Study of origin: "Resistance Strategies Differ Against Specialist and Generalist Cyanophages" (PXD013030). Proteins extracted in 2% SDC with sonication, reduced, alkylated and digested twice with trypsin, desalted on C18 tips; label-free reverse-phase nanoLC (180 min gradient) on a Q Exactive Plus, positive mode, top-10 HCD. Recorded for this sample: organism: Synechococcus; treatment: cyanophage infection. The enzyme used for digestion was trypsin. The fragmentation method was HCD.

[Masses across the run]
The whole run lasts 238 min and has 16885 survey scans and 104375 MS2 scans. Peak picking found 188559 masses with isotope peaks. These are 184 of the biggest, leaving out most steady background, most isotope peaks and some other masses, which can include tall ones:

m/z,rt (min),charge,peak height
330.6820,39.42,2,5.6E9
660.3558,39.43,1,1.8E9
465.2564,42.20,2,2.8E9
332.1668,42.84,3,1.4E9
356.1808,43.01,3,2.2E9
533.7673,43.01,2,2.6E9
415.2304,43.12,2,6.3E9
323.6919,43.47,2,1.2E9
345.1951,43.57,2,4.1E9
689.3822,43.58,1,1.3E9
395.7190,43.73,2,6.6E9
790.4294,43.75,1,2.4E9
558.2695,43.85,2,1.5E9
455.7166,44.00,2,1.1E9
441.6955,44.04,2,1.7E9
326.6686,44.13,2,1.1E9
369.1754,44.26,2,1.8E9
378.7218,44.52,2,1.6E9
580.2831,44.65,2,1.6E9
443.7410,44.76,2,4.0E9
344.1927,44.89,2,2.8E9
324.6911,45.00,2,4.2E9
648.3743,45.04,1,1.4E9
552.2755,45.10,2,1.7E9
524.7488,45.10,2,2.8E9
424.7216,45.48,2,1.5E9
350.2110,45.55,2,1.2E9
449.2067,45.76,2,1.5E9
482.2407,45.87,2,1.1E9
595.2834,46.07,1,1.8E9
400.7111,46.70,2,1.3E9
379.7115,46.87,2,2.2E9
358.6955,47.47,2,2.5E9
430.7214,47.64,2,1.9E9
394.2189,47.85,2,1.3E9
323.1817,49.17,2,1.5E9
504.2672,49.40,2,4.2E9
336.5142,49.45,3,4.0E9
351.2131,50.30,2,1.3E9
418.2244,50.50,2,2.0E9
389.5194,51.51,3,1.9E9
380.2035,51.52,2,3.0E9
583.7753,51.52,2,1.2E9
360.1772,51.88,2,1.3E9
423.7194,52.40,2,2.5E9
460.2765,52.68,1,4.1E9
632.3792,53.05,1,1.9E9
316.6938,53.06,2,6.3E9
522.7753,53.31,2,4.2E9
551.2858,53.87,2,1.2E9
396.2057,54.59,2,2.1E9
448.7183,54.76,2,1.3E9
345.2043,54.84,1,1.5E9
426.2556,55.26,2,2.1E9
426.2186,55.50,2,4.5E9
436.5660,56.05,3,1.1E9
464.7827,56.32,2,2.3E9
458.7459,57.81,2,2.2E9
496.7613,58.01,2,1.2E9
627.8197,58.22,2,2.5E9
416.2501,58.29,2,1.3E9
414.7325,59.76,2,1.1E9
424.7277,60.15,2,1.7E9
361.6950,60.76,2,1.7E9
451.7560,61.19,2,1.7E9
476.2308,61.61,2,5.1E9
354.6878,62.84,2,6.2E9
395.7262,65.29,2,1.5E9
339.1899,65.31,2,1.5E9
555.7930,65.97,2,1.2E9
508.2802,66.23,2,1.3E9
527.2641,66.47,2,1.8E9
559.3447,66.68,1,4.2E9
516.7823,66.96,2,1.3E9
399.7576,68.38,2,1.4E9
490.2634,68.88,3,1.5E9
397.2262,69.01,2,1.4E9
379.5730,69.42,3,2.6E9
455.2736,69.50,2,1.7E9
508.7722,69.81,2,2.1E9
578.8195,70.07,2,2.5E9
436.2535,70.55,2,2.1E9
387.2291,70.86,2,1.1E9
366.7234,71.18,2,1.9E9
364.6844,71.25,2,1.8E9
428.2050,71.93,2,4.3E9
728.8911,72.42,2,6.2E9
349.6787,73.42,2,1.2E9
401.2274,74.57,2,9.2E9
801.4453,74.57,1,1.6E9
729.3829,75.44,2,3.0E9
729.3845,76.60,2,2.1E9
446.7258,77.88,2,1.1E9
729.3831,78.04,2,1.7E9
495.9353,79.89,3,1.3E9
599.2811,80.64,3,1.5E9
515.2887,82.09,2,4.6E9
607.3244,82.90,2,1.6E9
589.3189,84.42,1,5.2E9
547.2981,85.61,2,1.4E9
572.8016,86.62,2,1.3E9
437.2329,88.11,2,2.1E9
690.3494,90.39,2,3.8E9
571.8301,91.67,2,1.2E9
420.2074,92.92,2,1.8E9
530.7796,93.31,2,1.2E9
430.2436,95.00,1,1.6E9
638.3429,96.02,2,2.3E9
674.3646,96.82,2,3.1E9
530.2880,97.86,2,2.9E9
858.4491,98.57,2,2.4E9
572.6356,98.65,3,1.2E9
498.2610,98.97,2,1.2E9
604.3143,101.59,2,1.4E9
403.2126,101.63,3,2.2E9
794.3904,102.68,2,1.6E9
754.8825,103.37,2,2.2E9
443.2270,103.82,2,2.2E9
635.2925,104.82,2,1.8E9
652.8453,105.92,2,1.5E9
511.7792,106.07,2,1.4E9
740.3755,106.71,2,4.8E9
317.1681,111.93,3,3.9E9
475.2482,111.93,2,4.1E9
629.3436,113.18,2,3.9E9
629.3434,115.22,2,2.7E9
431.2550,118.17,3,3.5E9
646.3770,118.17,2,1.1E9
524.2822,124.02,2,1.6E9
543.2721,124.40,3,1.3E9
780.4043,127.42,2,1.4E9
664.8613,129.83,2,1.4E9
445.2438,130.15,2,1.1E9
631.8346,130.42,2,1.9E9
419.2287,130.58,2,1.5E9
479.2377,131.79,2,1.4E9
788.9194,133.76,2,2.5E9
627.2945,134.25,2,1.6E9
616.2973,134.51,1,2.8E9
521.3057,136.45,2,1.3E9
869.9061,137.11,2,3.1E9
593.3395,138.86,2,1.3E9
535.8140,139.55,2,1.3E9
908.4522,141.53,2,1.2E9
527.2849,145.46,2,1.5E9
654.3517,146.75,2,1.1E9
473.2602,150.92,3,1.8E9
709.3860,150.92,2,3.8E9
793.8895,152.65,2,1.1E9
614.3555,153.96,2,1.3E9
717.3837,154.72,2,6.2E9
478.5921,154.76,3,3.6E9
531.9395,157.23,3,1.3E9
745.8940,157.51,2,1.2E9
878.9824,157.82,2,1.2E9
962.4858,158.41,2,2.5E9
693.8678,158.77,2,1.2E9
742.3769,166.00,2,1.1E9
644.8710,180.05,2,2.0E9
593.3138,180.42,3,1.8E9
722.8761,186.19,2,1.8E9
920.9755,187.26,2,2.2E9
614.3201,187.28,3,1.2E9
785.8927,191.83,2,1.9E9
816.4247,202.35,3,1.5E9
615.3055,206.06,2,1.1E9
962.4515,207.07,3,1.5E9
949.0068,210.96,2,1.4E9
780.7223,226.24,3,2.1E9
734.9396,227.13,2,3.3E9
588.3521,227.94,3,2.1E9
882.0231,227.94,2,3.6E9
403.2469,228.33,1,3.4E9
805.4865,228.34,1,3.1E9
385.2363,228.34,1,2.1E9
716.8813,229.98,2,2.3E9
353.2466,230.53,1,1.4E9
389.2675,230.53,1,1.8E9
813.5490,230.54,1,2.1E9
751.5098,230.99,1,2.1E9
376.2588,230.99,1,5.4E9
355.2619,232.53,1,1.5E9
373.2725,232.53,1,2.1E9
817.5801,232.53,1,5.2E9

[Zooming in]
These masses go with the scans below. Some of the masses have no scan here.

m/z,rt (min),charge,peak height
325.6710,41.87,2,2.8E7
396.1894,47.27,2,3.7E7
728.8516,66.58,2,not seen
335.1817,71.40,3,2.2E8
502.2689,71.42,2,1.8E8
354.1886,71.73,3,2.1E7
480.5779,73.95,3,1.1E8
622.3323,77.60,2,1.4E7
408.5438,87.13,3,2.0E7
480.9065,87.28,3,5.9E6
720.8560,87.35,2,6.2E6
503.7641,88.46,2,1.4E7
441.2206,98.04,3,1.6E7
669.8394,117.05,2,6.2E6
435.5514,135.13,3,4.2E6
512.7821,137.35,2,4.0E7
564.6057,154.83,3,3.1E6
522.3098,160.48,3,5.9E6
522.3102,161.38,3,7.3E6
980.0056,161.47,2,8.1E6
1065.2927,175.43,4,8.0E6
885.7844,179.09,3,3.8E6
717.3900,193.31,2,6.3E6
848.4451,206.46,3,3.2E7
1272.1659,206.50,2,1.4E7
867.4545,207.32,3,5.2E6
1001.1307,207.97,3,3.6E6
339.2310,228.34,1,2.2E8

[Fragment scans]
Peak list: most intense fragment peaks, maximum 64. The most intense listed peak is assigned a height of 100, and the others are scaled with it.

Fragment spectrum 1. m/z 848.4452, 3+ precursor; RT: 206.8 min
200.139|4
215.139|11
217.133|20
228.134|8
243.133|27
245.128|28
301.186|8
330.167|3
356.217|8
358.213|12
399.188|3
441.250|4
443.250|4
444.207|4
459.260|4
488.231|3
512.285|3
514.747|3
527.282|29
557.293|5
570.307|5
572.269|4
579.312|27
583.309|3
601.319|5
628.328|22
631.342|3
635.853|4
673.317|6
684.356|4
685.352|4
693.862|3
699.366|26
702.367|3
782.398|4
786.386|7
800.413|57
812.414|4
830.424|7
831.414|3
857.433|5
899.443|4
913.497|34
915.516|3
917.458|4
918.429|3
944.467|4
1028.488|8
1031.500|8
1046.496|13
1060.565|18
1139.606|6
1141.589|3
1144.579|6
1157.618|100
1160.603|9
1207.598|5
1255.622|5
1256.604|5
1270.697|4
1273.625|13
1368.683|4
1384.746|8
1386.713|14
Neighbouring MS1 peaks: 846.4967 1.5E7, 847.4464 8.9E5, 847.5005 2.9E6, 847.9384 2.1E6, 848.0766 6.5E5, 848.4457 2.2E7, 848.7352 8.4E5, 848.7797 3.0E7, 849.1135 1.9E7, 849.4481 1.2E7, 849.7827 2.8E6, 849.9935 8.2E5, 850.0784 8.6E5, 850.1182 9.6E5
Best match: IELSSATQSEINLPFITATPEGPK
Estimated confidence: 0.99
Annotated peaks:
mz,ion
1157.618,y11
800.413,y8
913.497,y9
527.282,y5
245.128,int. PF
243.133,b2
579.312,y11(2+)
699.366,y7
628.328,y6
217.133,int. PF-28
1060.565,y10
1386.713,b13
1273.625,b12
1046.496,b10
358.213,int. LPF
215.139,a2
301.186,y3
1384.746,y13
228.134,int. IN
1028.488,b10-18
356.217,b3
830.424,b8
1139.606,y11-18
1255.622,b12-18
601.319,b6
570.307,y11-18(2+)
1256.604,b12-17
459.260,int. PFIT
443.250,b4
812.414,b8-18
1270.697,y12
444.207,int. SEIN
684.356,b7-18
917.458,b9
782.398,y8-18
200.139,int. IN-28
899.443,b9-18
635.853,y12(2+)
583.309,b6-18
702.367,b7
631.342,int. PFITAT
399.188,int. ATPE
330.167,int. ELS

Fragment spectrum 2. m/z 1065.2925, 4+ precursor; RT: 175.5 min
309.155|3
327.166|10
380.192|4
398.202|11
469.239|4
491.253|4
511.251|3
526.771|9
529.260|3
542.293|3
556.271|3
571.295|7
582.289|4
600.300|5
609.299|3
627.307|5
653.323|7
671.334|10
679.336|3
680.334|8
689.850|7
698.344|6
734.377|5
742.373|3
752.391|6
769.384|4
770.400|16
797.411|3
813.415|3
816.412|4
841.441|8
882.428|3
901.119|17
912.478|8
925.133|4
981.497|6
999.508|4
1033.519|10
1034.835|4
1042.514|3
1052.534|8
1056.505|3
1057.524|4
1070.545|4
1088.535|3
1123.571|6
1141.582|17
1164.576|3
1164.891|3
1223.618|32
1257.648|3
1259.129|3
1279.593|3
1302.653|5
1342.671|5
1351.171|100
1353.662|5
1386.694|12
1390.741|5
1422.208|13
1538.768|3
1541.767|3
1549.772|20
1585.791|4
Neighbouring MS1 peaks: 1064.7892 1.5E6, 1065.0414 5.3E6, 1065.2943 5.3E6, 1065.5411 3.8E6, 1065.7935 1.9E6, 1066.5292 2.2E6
Best match: no peptide assigned

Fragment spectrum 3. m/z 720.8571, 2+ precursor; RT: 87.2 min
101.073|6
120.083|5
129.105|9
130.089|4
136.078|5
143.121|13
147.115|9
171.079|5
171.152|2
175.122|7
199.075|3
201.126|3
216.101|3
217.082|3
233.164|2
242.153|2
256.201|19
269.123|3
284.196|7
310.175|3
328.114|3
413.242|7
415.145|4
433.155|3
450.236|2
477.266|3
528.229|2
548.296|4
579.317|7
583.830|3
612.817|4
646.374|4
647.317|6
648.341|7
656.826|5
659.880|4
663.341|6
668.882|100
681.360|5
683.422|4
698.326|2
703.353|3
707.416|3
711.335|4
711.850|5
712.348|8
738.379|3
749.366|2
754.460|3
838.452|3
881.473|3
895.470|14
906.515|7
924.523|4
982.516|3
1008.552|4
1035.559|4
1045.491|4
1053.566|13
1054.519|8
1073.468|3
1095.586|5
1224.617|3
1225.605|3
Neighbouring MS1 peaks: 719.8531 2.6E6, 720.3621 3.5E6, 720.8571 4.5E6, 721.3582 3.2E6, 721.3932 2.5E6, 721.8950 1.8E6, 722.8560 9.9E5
Best match: N[+0.9840]TESLGMKPTAYK
Estimated confidence: 0.99
Annotated peaks:
mz,ion
895.470,y8
147.115,y1
712.348,prec-17(2+)
579.317,y5
663.341,y12(2+)
711.850,prec-18(2+)
136.078,imm Y
1095.586,y10
612.817,y11(2+)
415.145,b4-18
1008.552,y9
548.296,y10(2+)
199.075,b2-18
433.155,b4
707.416,y6
310.175,y2
328.114,b3-18
838.452,y7
1224.617,y11
217.082,b2
528.229,b5-18

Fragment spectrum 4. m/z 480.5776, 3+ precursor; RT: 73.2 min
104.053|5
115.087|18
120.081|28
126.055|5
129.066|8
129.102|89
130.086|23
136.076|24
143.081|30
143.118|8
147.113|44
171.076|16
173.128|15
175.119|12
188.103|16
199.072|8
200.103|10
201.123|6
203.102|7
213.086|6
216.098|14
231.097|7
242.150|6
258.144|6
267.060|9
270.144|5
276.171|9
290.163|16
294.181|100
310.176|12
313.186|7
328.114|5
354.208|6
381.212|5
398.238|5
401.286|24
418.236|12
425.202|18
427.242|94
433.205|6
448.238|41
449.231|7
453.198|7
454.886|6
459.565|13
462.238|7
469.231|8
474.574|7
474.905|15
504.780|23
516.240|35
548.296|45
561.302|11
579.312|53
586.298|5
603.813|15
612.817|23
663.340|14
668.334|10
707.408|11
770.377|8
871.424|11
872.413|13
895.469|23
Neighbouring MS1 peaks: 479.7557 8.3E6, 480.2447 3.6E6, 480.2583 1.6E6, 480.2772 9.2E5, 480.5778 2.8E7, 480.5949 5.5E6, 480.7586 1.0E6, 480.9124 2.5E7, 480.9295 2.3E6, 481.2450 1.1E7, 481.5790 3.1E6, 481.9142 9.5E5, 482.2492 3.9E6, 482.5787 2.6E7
Compared with scan 3, this peptide measures about 0.99 Da lighter. The peaks in common include scan 3's y1, y2, y5, y6, y8, y10(2+), y11(2+) and y12(2+). Moved by the same mass: scan 3's b2 to 216.098.
Best match: NTESLGMKPTAYK
Estimated confidence: 0.99
Annotated peaks:
mz,ion
129.102,y1-18
579.312,y5
548.296,y10(2+)
147.113,y1
448.238,y8(2+)
136.076,imm Y
895.469,y8
504.780,y9(2+)
612.817,y11(2+)
130.086,y1-17
188.103,a2
290.163,y5(2+)
474.905,prec-17(3+)
603.813,y11-18(2+)
216.098,b2
663.340,y12(2+)
310.176,y2
561.302,y5-18
707.408,y6
199.072,b2-17
474.574,prec-18(3+)
433.205,int. PTAY
354.208,y6(2+)
258.144,int. SLG
328.114,b3-17
381.212,y3
398.238,int. KPTA
104.053,imm M
270.144,int. PTA

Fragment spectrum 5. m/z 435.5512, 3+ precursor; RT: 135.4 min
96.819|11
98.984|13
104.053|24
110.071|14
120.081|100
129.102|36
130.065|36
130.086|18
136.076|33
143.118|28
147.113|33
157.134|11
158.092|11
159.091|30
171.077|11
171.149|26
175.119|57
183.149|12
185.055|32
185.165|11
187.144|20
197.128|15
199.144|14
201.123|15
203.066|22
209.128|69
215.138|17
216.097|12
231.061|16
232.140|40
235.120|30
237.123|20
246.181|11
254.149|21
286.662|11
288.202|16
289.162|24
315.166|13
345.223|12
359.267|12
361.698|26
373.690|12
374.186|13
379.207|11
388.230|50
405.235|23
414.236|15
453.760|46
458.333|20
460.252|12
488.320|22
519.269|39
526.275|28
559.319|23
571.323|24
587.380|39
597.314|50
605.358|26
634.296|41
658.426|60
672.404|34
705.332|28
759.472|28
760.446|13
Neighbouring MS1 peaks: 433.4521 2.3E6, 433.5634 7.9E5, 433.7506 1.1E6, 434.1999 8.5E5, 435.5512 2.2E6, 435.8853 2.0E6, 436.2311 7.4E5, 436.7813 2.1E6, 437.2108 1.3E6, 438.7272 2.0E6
Best match: VVNTWADMVNR
Estimated confidence: 0.99
Annotated peaks:
mz,ion
175.119,y1
388.230,y3
634.296,y5
519.269,y4
159.091,imm W
705.332,y6
171.149,a2
104.053,imm M
289.162,y2
414.236,b4
199.144,b2
315.166,int. VNT
158.092,y1-17

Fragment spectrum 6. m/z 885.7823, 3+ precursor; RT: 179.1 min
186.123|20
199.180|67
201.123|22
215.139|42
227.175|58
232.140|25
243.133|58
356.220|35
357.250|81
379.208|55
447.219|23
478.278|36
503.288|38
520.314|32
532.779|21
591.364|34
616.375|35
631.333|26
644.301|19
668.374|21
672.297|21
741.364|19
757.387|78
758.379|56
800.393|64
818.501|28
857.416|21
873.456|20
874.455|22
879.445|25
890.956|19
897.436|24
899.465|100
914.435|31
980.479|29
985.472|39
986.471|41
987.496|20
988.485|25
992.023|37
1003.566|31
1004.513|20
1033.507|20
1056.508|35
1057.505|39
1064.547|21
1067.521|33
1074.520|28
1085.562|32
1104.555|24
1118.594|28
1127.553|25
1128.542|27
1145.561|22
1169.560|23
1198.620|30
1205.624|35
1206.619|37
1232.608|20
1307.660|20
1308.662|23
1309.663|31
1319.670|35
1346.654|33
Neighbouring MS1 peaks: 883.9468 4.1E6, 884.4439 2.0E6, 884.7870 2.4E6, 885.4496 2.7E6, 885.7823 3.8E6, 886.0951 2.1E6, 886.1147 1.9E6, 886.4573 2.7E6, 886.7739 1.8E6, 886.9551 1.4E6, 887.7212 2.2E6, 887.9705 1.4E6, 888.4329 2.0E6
Best match: LEENWGKPPGNLNSDGQNLLVFGR picked at isotope +1
Estimated confidence: 0.99
Annotated peaks:
mz,ion
899.465,y17(2+)
243.133,b2
379.208,y3
215.139,a2
992.023,y19(2+)
1206.619,y11 iso1
478.278,y4
1205.624,y11
1319.670,y12
591.364,y5
1003.566,y9
1118.594,y10
232.140,y2
879.445,prec-18(3+)
672.297,b5
857.416,b7
1033.507,b9-18
644.301,a5
890.956,y17-17(2+)

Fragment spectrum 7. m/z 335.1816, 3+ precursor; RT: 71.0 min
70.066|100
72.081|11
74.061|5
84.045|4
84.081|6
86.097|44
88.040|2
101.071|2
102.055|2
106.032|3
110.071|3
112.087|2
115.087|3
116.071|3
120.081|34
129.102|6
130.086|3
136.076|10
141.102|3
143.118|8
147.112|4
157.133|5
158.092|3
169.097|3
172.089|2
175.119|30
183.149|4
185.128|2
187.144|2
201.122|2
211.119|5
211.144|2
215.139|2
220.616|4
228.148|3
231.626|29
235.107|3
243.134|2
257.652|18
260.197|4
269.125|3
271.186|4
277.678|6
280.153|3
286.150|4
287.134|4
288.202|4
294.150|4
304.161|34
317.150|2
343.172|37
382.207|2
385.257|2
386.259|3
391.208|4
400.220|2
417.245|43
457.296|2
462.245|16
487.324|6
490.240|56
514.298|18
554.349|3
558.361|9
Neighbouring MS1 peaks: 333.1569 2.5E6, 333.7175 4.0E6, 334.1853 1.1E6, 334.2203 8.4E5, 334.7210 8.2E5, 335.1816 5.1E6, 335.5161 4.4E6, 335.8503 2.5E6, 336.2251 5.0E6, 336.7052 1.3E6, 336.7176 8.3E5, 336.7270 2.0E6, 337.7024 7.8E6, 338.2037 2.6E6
Best match: ARDFPLER
Estimated confidence: 0.99
Annotated peaks:
mz,ion
70.066,imm P
490.240,b4
86.097,imm L/I
417.245,y3
343.172,b3
304.161,y2
120.081,imm F
175.119,y1
257.652,y4(2+)
514.298,y4
462.245,a4
211.119,b2-17
286.150,y2-18
183.149,int. PL-28
294.150,b5(2+)
287.134,y2-17
84.045,imm E-18
228.148,b2
158.092,y1-17
215.139,int. LE-28
243.134,int. LE
211.144,int. PL
112.087,imm R-17
88.040,imm D
172.089,b3(2+)
102.055,imm E
400.220,y3-17

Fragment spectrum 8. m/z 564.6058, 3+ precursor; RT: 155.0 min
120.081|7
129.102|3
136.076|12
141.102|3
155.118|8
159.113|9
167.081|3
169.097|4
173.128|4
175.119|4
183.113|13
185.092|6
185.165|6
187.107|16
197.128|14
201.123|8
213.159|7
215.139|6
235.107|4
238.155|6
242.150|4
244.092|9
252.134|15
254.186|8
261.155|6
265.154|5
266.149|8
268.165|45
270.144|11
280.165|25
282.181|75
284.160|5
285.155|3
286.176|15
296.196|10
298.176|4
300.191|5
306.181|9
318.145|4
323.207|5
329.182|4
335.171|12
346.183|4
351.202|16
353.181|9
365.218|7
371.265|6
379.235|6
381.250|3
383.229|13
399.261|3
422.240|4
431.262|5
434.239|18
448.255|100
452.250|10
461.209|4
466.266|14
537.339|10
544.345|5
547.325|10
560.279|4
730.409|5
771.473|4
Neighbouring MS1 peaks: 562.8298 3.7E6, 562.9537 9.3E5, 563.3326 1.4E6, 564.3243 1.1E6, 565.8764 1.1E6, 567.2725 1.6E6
Best match: YSLDATLQHWQDGR picked at isotope +2
Estimated confidence: 0.30
Annotated peaks:
mz,ion
136.076,imm Y
175.119,y1
461.209,b4-18
346.183,b3-18

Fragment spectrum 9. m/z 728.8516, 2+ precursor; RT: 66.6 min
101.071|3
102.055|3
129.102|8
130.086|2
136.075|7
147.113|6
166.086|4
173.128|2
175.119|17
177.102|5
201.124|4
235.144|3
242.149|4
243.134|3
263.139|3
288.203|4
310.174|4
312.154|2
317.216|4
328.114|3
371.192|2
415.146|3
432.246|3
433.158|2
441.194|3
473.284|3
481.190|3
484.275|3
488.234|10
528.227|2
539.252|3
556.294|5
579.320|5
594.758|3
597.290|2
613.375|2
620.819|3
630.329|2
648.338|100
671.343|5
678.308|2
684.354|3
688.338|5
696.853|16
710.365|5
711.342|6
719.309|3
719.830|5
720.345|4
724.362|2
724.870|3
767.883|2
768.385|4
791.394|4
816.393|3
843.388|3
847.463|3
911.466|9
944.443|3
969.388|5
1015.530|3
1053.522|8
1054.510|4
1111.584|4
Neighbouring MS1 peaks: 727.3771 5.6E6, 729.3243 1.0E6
Relative to scan 3, this peptide measures about 15.99 Da heavier. Shared peaks include scan 3's b4, y1, y2 and y5. Moved by the same mass, divided by the ion's charge: that scan's y8 to 911.466, y10 to 1111.584, y10(2+) to 556.294, y11(2+) to 620.819, y12(2+) to 671.343.
Best match: N[+0.9840]TESLGM[+15.9949]KPTAYK
Estimated confidence: 0.99
Annotated peaks:
mz,ion
696.853,prec-64(2+)
488.234,b9(2+)
911.466,y8
129.102,y1-18
136.075,imm Y
147.113,y1
556.294,y10(2+)
579.320,y5
671.343,y12(2+)
720.345,prec-17(2+)
1111.584,y10
310.174,y2
620.819,y11(2+)
328.114,b3-18
415.146,b4-18
102.055,imm E
528.227,b5-18
433.158,b4
130.086,y1-17

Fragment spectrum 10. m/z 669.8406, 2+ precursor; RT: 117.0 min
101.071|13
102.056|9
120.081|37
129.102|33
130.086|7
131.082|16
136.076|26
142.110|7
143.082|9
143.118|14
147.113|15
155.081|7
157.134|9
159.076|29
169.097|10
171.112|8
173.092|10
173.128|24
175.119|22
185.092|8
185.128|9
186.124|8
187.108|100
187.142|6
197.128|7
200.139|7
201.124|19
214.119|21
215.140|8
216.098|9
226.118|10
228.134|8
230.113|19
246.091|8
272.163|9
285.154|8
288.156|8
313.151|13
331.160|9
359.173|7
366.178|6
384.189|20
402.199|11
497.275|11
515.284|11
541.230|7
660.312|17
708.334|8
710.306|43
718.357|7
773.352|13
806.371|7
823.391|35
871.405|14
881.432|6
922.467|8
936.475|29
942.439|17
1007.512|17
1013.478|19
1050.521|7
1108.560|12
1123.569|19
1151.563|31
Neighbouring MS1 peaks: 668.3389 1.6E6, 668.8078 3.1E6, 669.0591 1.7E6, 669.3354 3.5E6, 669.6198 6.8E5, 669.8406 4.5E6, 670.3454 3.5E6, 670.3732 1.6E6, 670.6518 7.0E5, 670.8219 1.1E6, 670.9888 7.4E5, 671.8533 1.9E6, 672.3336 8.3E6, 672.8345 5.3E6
Best match: none found

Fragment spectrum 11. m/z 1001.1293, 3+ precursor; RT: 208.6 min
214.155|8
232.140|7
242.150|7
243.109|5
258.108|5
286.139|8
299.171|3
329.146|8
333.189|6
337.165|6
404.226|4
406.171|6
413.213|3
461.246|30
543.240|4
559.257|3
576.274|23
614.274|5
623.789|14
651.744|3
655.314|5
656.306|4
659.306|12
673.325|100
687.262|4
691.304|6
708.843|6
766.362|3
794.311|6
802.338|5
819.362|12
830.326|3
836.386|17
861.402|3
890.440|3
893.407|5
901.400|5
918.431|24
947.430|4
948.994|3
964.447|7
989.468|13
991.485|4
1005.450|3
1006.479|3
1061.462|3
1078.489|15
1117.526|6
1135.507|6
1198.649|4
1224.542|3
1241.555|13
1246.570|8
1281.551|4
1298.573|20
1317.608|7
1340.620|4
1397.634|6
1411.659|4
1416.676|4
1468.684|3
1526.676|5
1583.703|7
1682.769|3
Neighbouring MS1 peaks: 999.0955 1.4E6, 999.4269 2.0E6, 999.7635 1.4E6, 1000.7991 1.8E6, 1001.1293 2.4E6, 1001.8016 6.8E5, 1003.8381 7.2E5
Best match: unknown

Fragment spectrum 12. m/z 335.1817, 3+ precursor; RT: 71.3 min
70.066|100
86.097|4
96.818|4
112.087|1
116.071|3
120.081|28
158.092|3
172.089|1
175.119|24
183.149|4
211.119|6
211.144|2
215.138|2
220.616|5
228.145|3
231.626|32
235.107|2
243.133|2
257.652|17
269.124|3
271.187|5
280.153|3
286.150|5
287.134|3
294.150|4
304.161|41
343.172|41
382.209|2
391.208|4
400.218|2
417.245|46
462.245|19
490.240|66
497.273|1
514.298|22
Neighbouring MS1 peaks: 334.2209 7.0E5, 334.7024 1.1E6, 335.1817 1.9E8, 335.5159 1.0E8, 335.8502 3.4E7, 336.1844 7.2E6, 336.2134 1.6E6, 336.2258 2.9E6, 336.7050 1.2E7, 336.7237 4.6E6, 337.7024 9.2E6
The same precursor as scan 7 and at about the same time. Recurring here: that scan's b3(2+), b4, b5(2+), y1, y2, y3, y4 and y4(2+).
Best match: ARDFPLER
Estimated confidence: 0.99
Annotated peaks:
mz,ion
70.066,imm P
490.240,b4
417.245,y3
343.172,b3
304.161,y2
120.081,imm F
175.119,y1
514.298,y4
462.245,a4
257.652,y4(2+)
211.119,b2-17
286.150,y2-18
183.149,int. PL-28
86.097,imm L/I
294.150,b5(2+)
287.134,y2-17
228.145,b2
158.092,y1-17
243.133,int. LE
400.218,y3-17
215.138,int. LE-28
211.144,int. PL
497.273,y4-17
172.089,b3(2+)
112.087,imm R-17

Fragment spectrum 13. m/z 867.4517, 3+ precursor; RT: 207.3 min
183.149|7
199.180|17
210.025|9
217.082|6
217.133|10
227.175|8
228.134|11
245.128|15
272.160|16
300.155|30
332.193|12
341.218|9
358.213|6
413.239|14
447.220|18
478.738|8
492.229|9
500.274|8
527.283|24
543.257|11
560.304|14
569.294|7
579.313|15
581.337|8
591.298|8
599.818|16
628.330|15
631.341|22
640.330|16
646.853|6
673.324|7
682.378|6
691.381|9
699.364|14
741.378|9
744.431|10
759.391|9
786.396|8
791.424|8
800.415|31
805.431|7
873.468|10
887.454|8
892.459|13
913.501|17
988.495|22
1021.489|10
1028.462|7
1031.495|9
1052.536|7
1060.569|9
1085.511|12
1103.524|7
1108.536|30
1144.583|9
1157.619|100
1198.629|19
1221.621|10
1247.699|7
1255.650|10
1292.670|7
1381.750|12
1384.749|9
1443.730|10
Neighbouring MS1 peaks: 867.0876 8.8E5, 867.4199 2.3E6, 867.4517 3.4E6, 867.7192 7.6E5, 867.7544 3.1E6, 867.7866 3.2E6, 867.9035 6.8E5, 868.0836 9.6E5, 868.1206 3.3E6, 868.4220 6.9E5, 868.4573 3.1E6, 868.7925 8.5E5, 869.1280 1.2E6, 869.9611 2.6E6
Compared with scan 1, the neutral mass is about 57.02 Da heavier. The peaks in common include scan 1's y6, y7, y8, y9, y10, y11, y11(2+) and y13. Moved by the same mass: that scan's b2 to 300.155, b3 to 413.239, b4 to 500.274, b7 to 759.391, b8 to 887.454.
Best match: [+57.0215]-IELSSATQSEINLPFITATPEGPK
Estimated confidence: 0.65
Also possible: IE[+57.0215]LSSATQSEINLPFITATPEGPK 0.10
Annotated peaks (first sequence):
mz,ion
1157.619,y11
800.415,y8
300.155,b2
527.283,y5
631.341,int. PFITAT
913.501,y9
640.330,b6-18
272.160,a2
579.313,y11(2+)
628.330,y6
245.128,int. PF
699.364,y7
413.239,b3
1085.511,b10-18
228.134,int. IN
1443.730,b13
217.133,int. PF-28
759.391,b7
1384.749,y13
1060.569,y10
341.218,int. INL
741.378,b7-18
500.274,b4
887.454,b8
1103.524,b10
805.431,y15-17(2+)
569.294,b5-18
358.213,int. LPF
217.082,int. SE

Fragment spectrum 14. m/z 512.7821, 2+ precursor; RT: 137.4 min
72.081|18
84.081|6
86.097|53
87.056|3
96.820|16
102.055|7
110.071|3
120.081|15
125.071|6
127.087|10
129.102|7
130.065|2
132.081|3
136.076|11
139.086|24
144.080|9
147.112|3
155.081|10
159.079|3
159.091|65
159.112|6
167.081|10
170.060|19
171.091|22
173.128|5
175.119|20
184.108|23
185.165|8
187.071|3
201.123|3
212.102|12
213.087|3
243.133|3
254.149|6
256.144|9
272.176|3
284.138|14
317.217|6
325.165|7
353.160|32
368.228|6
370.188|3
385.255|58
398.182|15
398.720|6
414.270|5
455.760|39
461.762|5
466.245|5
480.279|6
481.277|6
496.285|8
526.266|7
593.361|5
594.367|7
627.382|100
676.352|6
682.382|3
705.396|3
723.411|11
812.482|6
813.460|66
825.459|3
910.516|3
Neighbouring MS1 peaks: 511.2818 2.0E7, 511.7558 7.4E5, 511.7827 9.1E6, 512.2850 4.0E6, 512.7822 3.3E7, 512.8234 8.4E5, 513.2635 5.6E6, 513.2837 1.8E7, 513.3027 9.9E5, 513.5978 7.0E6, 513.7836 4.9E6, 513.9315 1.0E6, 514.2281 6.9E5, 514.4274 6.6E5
Best match: [+57.0215]-GPWLEPLR
Estimated confidence: 0.90
Annotated peaks:
mz,ion
627.382,y5
813.460,y6
159.091,imm W
385.255,y3
86.097,imm L/I
455.760,y7(2+)
184.108,a2
175.119,y1
398.182,b3
284.138,int. PW
212.102,b2
256.144,int. PW-28
496.285,y4-18
102.055,imm E
526.266,int. PWLE
368.228,y3-17
398.720,y6-17(2+)
243.133,int. LE
370.188,a3
87.056,a1
910.516,y7

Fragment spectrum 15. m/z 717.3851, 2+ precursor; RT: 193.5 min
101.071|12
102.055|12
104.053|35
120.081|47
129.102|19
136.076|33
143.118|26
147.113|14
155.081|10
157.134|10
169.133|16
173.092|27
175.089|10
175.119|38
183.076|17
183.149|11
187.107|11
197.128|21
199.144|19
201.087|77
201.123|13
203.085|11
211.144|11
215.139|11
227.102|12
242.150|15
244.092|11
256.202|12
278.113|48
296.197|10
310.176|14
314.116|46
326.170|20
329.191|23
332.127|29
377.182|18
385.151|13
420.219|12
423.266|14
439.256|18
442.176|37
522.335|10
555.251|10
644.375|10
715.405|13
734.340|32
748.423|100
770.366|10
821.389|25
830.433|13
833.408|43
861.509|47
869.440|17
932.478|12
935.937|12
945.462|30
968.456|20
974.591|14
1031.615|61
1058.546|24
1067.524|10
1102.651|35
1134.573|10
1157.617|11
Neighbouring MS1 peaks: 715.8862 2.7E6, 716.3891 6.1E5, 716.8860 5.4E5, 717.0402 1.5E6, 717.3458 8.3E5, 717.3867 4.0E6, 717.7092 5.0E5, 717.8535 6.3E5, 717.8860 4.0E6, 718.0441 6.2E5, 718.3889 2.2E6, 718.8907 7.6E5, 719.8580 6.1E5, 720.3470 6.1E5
Best match: EAMAGLLPEVLYK
Estimated confidence: 0.90
Annotated peaks:
mz,ion
748.423,y6
201.087,b2
1031.615,y9
861.509,y7
314.116,b3-18
442.176,b5-18
1102.651,y10
104.053,imm M
136.076,imm Y
332.127,b3
173.092,a2
326.170,int. PEV
129.102,y1-18
439.256,int. LPEV
183.076,b2-18
242.150,int. AGL
974.591,y8
310.176,y2
147.113,y1
385.151,b4-18
102.055,a1
227.102,int. PE
203.085,int. AM
211.144,int. LP
183.149,int. LP-28
175.089,int. AM-28

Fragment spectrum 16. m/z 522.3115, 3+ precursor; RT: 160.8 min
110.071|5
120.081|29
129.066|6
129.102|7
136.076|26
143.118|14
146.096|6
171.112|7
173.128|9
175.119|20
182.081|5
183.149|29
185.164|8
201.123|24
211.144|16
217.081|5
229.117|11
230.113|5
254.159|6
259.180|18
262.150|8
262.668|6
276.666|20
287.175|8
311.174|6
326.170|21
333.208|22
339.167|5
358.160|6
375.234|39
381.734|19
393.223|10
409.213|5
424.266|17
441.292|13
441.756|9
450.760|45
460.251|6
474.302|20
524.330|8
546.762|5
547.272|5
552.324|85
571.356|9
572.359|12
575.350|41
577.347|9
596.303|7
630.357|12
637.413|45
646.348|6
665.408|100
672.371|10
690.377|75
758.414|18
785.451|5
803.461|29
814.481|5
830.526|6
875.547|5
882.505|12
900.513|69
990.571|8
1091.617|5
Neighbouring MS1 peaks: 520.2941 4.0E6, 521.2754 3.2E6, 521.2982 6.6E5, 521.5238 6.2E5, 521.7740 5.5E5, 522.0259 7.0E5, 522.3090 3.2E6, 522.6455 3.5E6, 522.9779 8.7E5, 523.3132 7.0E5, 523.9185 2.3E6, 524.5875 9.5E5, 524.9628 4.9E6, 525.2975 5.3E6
Best match: RPGLQLPLDTVISR
Estimated confidence: 0.99
Annotated peaks:
mz,ion
665.408,b6
552.324,b5
690.377,y6
900.513,y8
637.413,a6
450.760,y8(2+)
575.350,y5
375.234,y3
803.461,y7
183.149,int. LP-28
201.123,int. TV
333.208,b6(2+)
326.170,int. PLD
474.302,y4
276.666,b5(2+)
175.119,y1
381.734,b7(2+)
424.266,b4
211.144,int. LP
143.118,int. GL-28
882.505,y8-18
229.117,int. LD
672.371,y6-18
441.756,y8-18(2+)
173.128,int. TV-28
524.330,a5
990.571,b9
262.150,y2
171.112,int. GL
254.159,b2
217.081,int. DT
1091.617,b10
875.547,b8
785.451,y7-18

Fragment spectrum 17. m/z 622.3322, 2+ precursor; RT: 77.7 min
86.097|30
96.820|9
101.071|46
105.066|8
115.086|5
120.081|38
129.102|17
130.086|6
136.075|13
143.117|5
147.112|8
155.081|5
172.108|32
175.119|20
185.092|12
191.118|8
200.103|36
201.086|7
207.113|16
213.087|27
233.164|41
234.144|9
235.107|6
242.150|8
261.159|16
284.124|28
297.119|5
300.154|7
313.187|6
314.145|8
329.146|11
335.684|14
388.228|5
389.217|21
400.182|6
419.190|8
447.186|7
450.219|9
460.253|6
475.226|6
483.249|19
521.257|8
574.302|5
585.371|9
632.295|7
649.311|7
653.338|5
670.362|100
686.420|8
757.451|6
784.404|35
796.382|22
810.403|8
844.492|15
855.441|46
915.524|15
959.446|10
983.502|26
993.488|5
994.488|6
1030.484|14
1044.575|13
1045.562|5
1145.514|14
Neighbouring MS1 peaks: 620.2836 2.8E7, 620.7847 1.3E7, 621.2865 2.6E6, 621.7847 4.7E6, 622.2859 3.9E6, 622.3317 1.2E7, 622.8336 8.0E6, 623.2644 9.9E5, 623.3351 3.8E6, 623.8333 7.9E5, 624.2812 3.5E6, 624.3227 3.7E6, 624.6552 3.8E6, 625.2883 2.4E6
Best match: [+57.0215]-AAEASATPLTVR
Estimated confidence: 0.65
Annotated peaks:
mz,ion
101.071,a1
200.103,b2
172.108,a2
86.097,imm L/I
175.119,y1
915.524,y9
844.492,y8
1044.575,y10
329.146,b3
585.371,y5
686.420,y6
757.451,y7
400.182,b4

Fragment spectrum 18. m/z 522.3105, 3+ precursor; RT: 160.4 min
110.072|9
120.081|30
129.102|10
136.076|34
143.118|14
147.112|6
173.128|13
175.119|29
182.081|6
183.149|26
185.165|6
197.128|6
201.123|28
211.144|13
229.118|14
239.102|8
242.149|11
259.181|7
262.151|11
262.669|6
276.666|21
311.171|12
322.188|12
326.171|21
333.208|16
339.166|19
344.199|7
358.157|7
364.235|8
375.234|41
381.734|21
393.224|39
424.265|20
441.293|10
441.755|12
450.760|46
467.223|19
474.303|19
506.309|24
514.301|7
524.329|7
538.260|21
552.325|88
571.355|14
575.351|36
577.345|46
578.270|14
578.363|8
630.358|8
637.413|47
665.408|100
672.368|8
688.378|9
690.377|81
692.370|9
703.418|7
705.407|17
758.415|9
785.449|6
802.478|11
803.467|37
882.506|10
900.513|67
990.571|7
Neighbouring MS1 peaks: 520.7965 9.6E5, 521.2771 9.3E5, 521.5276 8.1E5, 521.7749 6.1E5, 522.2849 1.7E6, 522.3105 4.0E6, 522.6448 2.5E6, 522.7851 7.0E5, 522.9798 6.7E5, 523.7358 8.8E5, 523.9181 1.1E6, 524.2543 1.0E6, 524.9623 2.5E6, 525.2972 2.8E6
Same precursor as scan 16 and at about the same time. Recurring here: that scan's y2, y3, y4, y5, y6, y7, y8 and y8(2+).
Best match: RPGLQLPLDTVISR
Estimated confidence: 0.99
Annotated peaks:
mz,ion
665.408,b6
552.325,b5
690.377,y6
900.513,y8
637.413,a6
450.760,y8(2+)
375.234,y3
803.467,y7
575.351,y5
175.119,y1
201.123,int. TV
183.149,int. LP-28
326.171,int. PLD
381.734,b7(2+)
276.666,b5(2+)
424.265,b4
474.303,y4
333.208,b6(2+)
229.118,int. LD
211.144,int. LP
173.128,int. TV-28
441.755,y8-18(2+)
242.149,int. LQ
262.151,y2
882.506,y8-18
672.368,y6-18
524.329,a5
990.571,b9
785.449,y7-18

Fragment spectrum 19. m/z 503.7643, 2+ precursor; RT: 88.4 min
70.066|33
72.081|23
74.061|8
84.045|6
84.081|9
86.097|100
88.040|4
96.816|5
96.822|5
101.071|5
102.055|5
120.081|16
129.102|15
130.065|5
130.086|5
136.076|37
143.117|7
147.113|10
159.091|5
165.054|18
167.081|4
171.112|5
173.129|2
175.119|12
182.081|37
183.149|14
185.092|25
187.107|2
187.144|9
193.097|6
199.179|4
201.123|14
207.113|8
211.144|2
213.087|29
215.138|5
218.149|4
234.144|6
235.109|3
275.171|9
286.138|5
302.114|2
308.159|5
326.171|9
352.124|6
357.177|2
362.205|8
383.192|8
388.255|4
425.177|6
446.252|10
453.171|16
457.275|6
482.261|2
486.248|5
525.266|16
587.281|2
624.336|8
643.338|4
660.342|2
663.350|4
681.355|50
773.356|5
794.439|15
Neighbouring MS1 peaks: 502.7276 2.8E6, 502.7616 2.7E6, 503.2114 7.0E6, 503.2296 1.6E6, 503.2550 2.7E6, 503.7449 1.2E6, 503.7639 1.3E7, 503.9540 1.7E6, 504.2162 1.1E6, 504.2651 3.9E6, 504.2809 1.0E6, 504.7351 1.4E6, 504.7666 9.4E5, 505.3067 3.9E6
Best match: DPLGVYGASK
Estimated confidence: 0.99
Annotated peaks:
mz,ion
86.097,imm L/I
681.355,y7
136.076,imm Y
70.066,imm P
213.087,b2
185.092,a2
72.081,imm V
525.266,y5
794.439,y8
129.102,y1-18
183.149,int. PL-28
446.252,y9(2+)
147.113,y1
326.171,b3
84.081,imm K-17
383.192,b4
362.205,y4
624.336,y6
143.117,int. LG-28
234.144,y2
308.159,b3-18
130.086,y1-17
171.112,int. LG
663.350,y7-18
88.040,a1
211.144,int. PL
482.261,b5

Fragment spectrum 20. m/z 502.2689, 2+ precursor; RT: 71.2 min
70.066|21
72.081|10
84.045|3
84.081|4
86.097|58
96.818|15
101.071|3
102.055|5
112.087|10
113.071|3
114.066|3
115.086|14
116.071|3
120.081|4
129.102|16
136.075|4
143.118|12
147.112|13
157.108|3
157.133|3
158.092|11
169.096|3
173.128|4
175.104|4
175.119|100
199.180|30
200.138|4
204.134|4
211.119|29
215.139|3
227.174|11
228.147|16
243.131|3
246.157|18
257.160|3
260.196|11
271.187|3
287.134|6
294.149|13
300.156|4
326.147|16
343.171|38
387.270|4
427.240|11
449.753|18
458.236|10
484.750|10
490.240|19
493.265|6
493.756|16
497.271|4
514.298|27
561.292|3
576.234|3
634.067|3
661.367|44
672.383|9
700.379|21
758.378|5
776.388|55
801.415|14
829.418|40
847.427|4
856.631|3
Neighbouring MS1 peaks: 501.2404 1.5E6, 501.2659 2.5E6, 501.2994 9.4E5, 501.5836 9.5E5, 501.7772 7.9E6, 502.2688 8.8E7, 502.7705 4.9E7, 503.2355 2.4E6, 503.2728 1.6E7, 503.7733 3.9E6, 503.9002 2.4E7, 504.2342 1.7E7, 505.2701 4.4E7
Same neutral mass as scan 12, in a different charge state and at about the same time. Shared peaks include that scan's b2, b3, b4, b5(2+), y1 and y4.
Best match: ARDFPLER
Estimated confidence: 0.99
Annotated peaks:
mz,ion
175.119,y1
86.097,imm L/I
776.388,y6
661.367,y5
829.418,b7
343.171,b3
211.119,b2-17
514.298,y4
700.379,b6
70.066,imm P
490.240,b4
493.756,prec-17(2+)
228.147,b2
326.147,b3-17
294.149,b5(2+)
158.092,y1-17
458.236,y7-17(2+)
112.087,imm R-17
672.383,a6
493.265,prec-18(2+)
287.134,y2-17
102.055,imm E
758.378,y6-18
497.271,y4-17
120.081,imm F
215.139,int. LE-28
157.108,y1-18
243.131,int. LE
84.045,imm E-18

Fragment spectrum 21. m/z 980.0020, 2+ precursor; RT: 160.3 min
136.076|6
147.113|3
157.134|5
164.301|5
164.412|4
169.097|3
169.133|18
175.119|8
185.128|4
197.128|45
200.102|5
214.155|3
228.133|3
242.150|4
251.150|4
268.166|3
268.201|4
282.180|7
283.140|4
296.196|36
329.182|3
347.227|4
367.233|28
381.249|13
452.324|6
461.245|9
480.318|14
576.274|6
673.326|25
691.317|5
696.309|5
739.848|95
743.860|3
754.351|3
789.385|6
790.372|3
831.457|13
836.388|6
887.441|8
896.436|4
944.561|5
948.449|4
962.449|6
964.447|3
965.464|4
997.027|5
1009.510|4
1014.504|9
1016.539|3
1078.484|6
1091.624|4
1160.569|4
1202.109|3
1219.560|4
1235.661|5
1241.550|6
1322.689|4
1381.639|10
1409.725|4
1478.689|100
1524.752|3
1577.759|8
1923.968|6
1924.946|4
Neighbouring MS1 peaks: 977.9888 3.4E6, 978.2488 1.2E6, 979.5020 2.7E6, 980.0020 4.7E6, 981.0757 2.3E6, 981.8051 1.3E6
Best match: no reliable match

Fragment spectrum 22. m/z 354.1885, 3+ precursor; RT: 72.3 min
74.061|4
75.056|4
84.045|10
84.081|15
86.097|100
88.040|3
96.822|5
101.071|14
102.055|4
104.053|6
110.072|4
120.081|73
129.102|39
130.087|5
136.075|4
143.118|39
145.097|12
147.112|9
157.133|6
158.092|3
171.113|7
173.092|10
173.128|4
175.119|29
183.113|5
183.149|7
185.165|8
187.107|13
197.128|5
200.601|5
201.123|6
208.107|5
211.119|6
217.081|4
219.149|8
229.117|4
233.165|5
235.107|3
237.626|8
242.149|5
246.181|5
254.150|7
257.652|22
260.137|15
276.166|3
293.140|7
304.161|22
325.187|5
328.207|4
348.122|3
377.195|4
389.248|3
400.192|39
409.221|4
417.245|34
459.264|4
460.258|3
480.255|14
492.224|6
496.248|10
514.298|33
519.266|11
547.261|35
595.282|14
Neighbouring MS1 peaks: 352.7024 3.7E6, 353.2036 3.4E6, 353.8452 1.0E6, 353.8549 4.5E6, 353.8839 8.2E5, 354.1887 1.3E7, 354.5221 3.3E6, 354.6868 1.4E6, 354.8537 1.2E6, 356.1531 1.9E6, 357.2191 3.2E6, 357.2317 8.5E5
Best match: ARD[+57.0215]FPLER
Estimated confidence: 0.45
Also possible: [+57.0215]-ARDFPLER 0.25
Annotated peaks (first sequence):
mz,ion
86.097,imm L/I
120.081,imm F
400.192,b3
547.261,b4
417.245,y3
514.298,y4
175.119,y1
257.652,y4(2+)
304.161,y2
519.266,a4
84.045,imm E-18
211.119,b2-17
200.601,b3(2+)
102.055,imm E
158.092,y1-17

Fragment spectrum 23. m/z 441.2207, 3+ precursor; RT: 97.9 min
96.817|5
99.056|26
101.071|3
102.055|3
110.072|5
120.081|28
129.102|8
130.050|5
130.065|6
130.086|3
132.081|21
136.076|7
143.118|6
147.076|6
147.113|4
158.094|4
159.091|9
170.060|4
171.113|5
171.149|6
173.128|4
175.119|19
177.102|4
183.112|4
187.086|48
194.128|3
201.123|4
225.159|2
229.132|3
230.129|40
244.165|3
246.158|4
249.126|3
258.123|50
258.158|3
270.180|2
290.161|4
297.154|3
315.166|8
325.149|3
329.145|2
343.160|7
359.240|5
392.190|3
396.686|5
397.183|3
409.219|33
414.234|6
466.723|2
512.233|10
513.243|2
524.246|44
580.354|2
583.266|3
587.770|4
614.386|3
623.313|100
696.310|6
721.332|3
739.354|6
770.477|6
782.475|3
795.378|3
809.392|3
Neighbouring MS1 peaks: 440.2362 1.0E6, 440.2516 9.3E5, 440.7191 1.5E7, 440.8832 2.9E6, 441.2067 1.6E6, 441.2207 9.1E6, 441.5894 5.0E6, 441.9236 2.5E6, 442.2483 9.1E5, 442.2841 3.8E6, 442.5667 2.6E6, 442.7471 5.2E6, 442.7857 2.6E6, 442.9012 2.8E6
Best match: not identified

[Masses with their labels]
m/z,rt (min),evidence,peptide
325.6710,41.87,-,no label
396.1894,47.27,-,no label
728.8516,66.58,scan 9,N[+0.9840]TESLGM[+15.9949]KPTAYK
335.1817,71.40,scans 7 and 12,ARDFPLER
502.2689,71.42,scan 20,ARDFPLER
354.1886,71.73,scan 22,ARD[+57.0215]FPLER (only a guess)
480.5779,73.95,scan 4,NTESLGMKPTAYK
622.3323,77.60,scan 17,[+57.0215]-AAEASATPLTVR (uncertain)
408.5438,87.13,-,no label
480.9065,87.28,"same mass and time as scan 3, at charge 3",N[+0.9840]TESLGMKPTAYK
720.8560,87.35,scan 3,N[+0.9840]TESLGMKPTAYK
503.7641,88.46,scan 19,DPLGVYGASK
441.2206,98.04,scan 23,no label
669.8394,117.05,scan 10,no label
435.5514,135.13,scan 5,VVNTWADMVNR
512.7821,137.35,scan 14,[+57.0215]-GPWLEPLR
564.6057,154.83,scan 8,YSLDATLQHWQDGR picked at isotope +2 (only a guess)
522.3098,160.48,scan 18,RPGLQLPLDTVISR
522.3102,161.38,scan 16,RPGLQLPLDTVISR
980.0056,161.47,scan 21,no label
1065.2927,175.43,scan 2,no label
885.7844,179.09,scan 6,LEENWGKPPGNLNSDGQNLLVFGR picked at isotope +1
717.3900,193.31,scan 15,EAMAGLLPEVLYK
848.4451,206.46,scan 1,IELSSATQSEINLPFITATPEGPK
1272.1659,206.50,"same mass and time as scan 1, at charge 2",IELSSATQSEINLPFITATPEGPK
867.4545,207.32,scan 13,[+57.0215]-IELSSATQSEINLPFITATPEGPK (uncertain)
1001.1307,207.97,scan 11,no label
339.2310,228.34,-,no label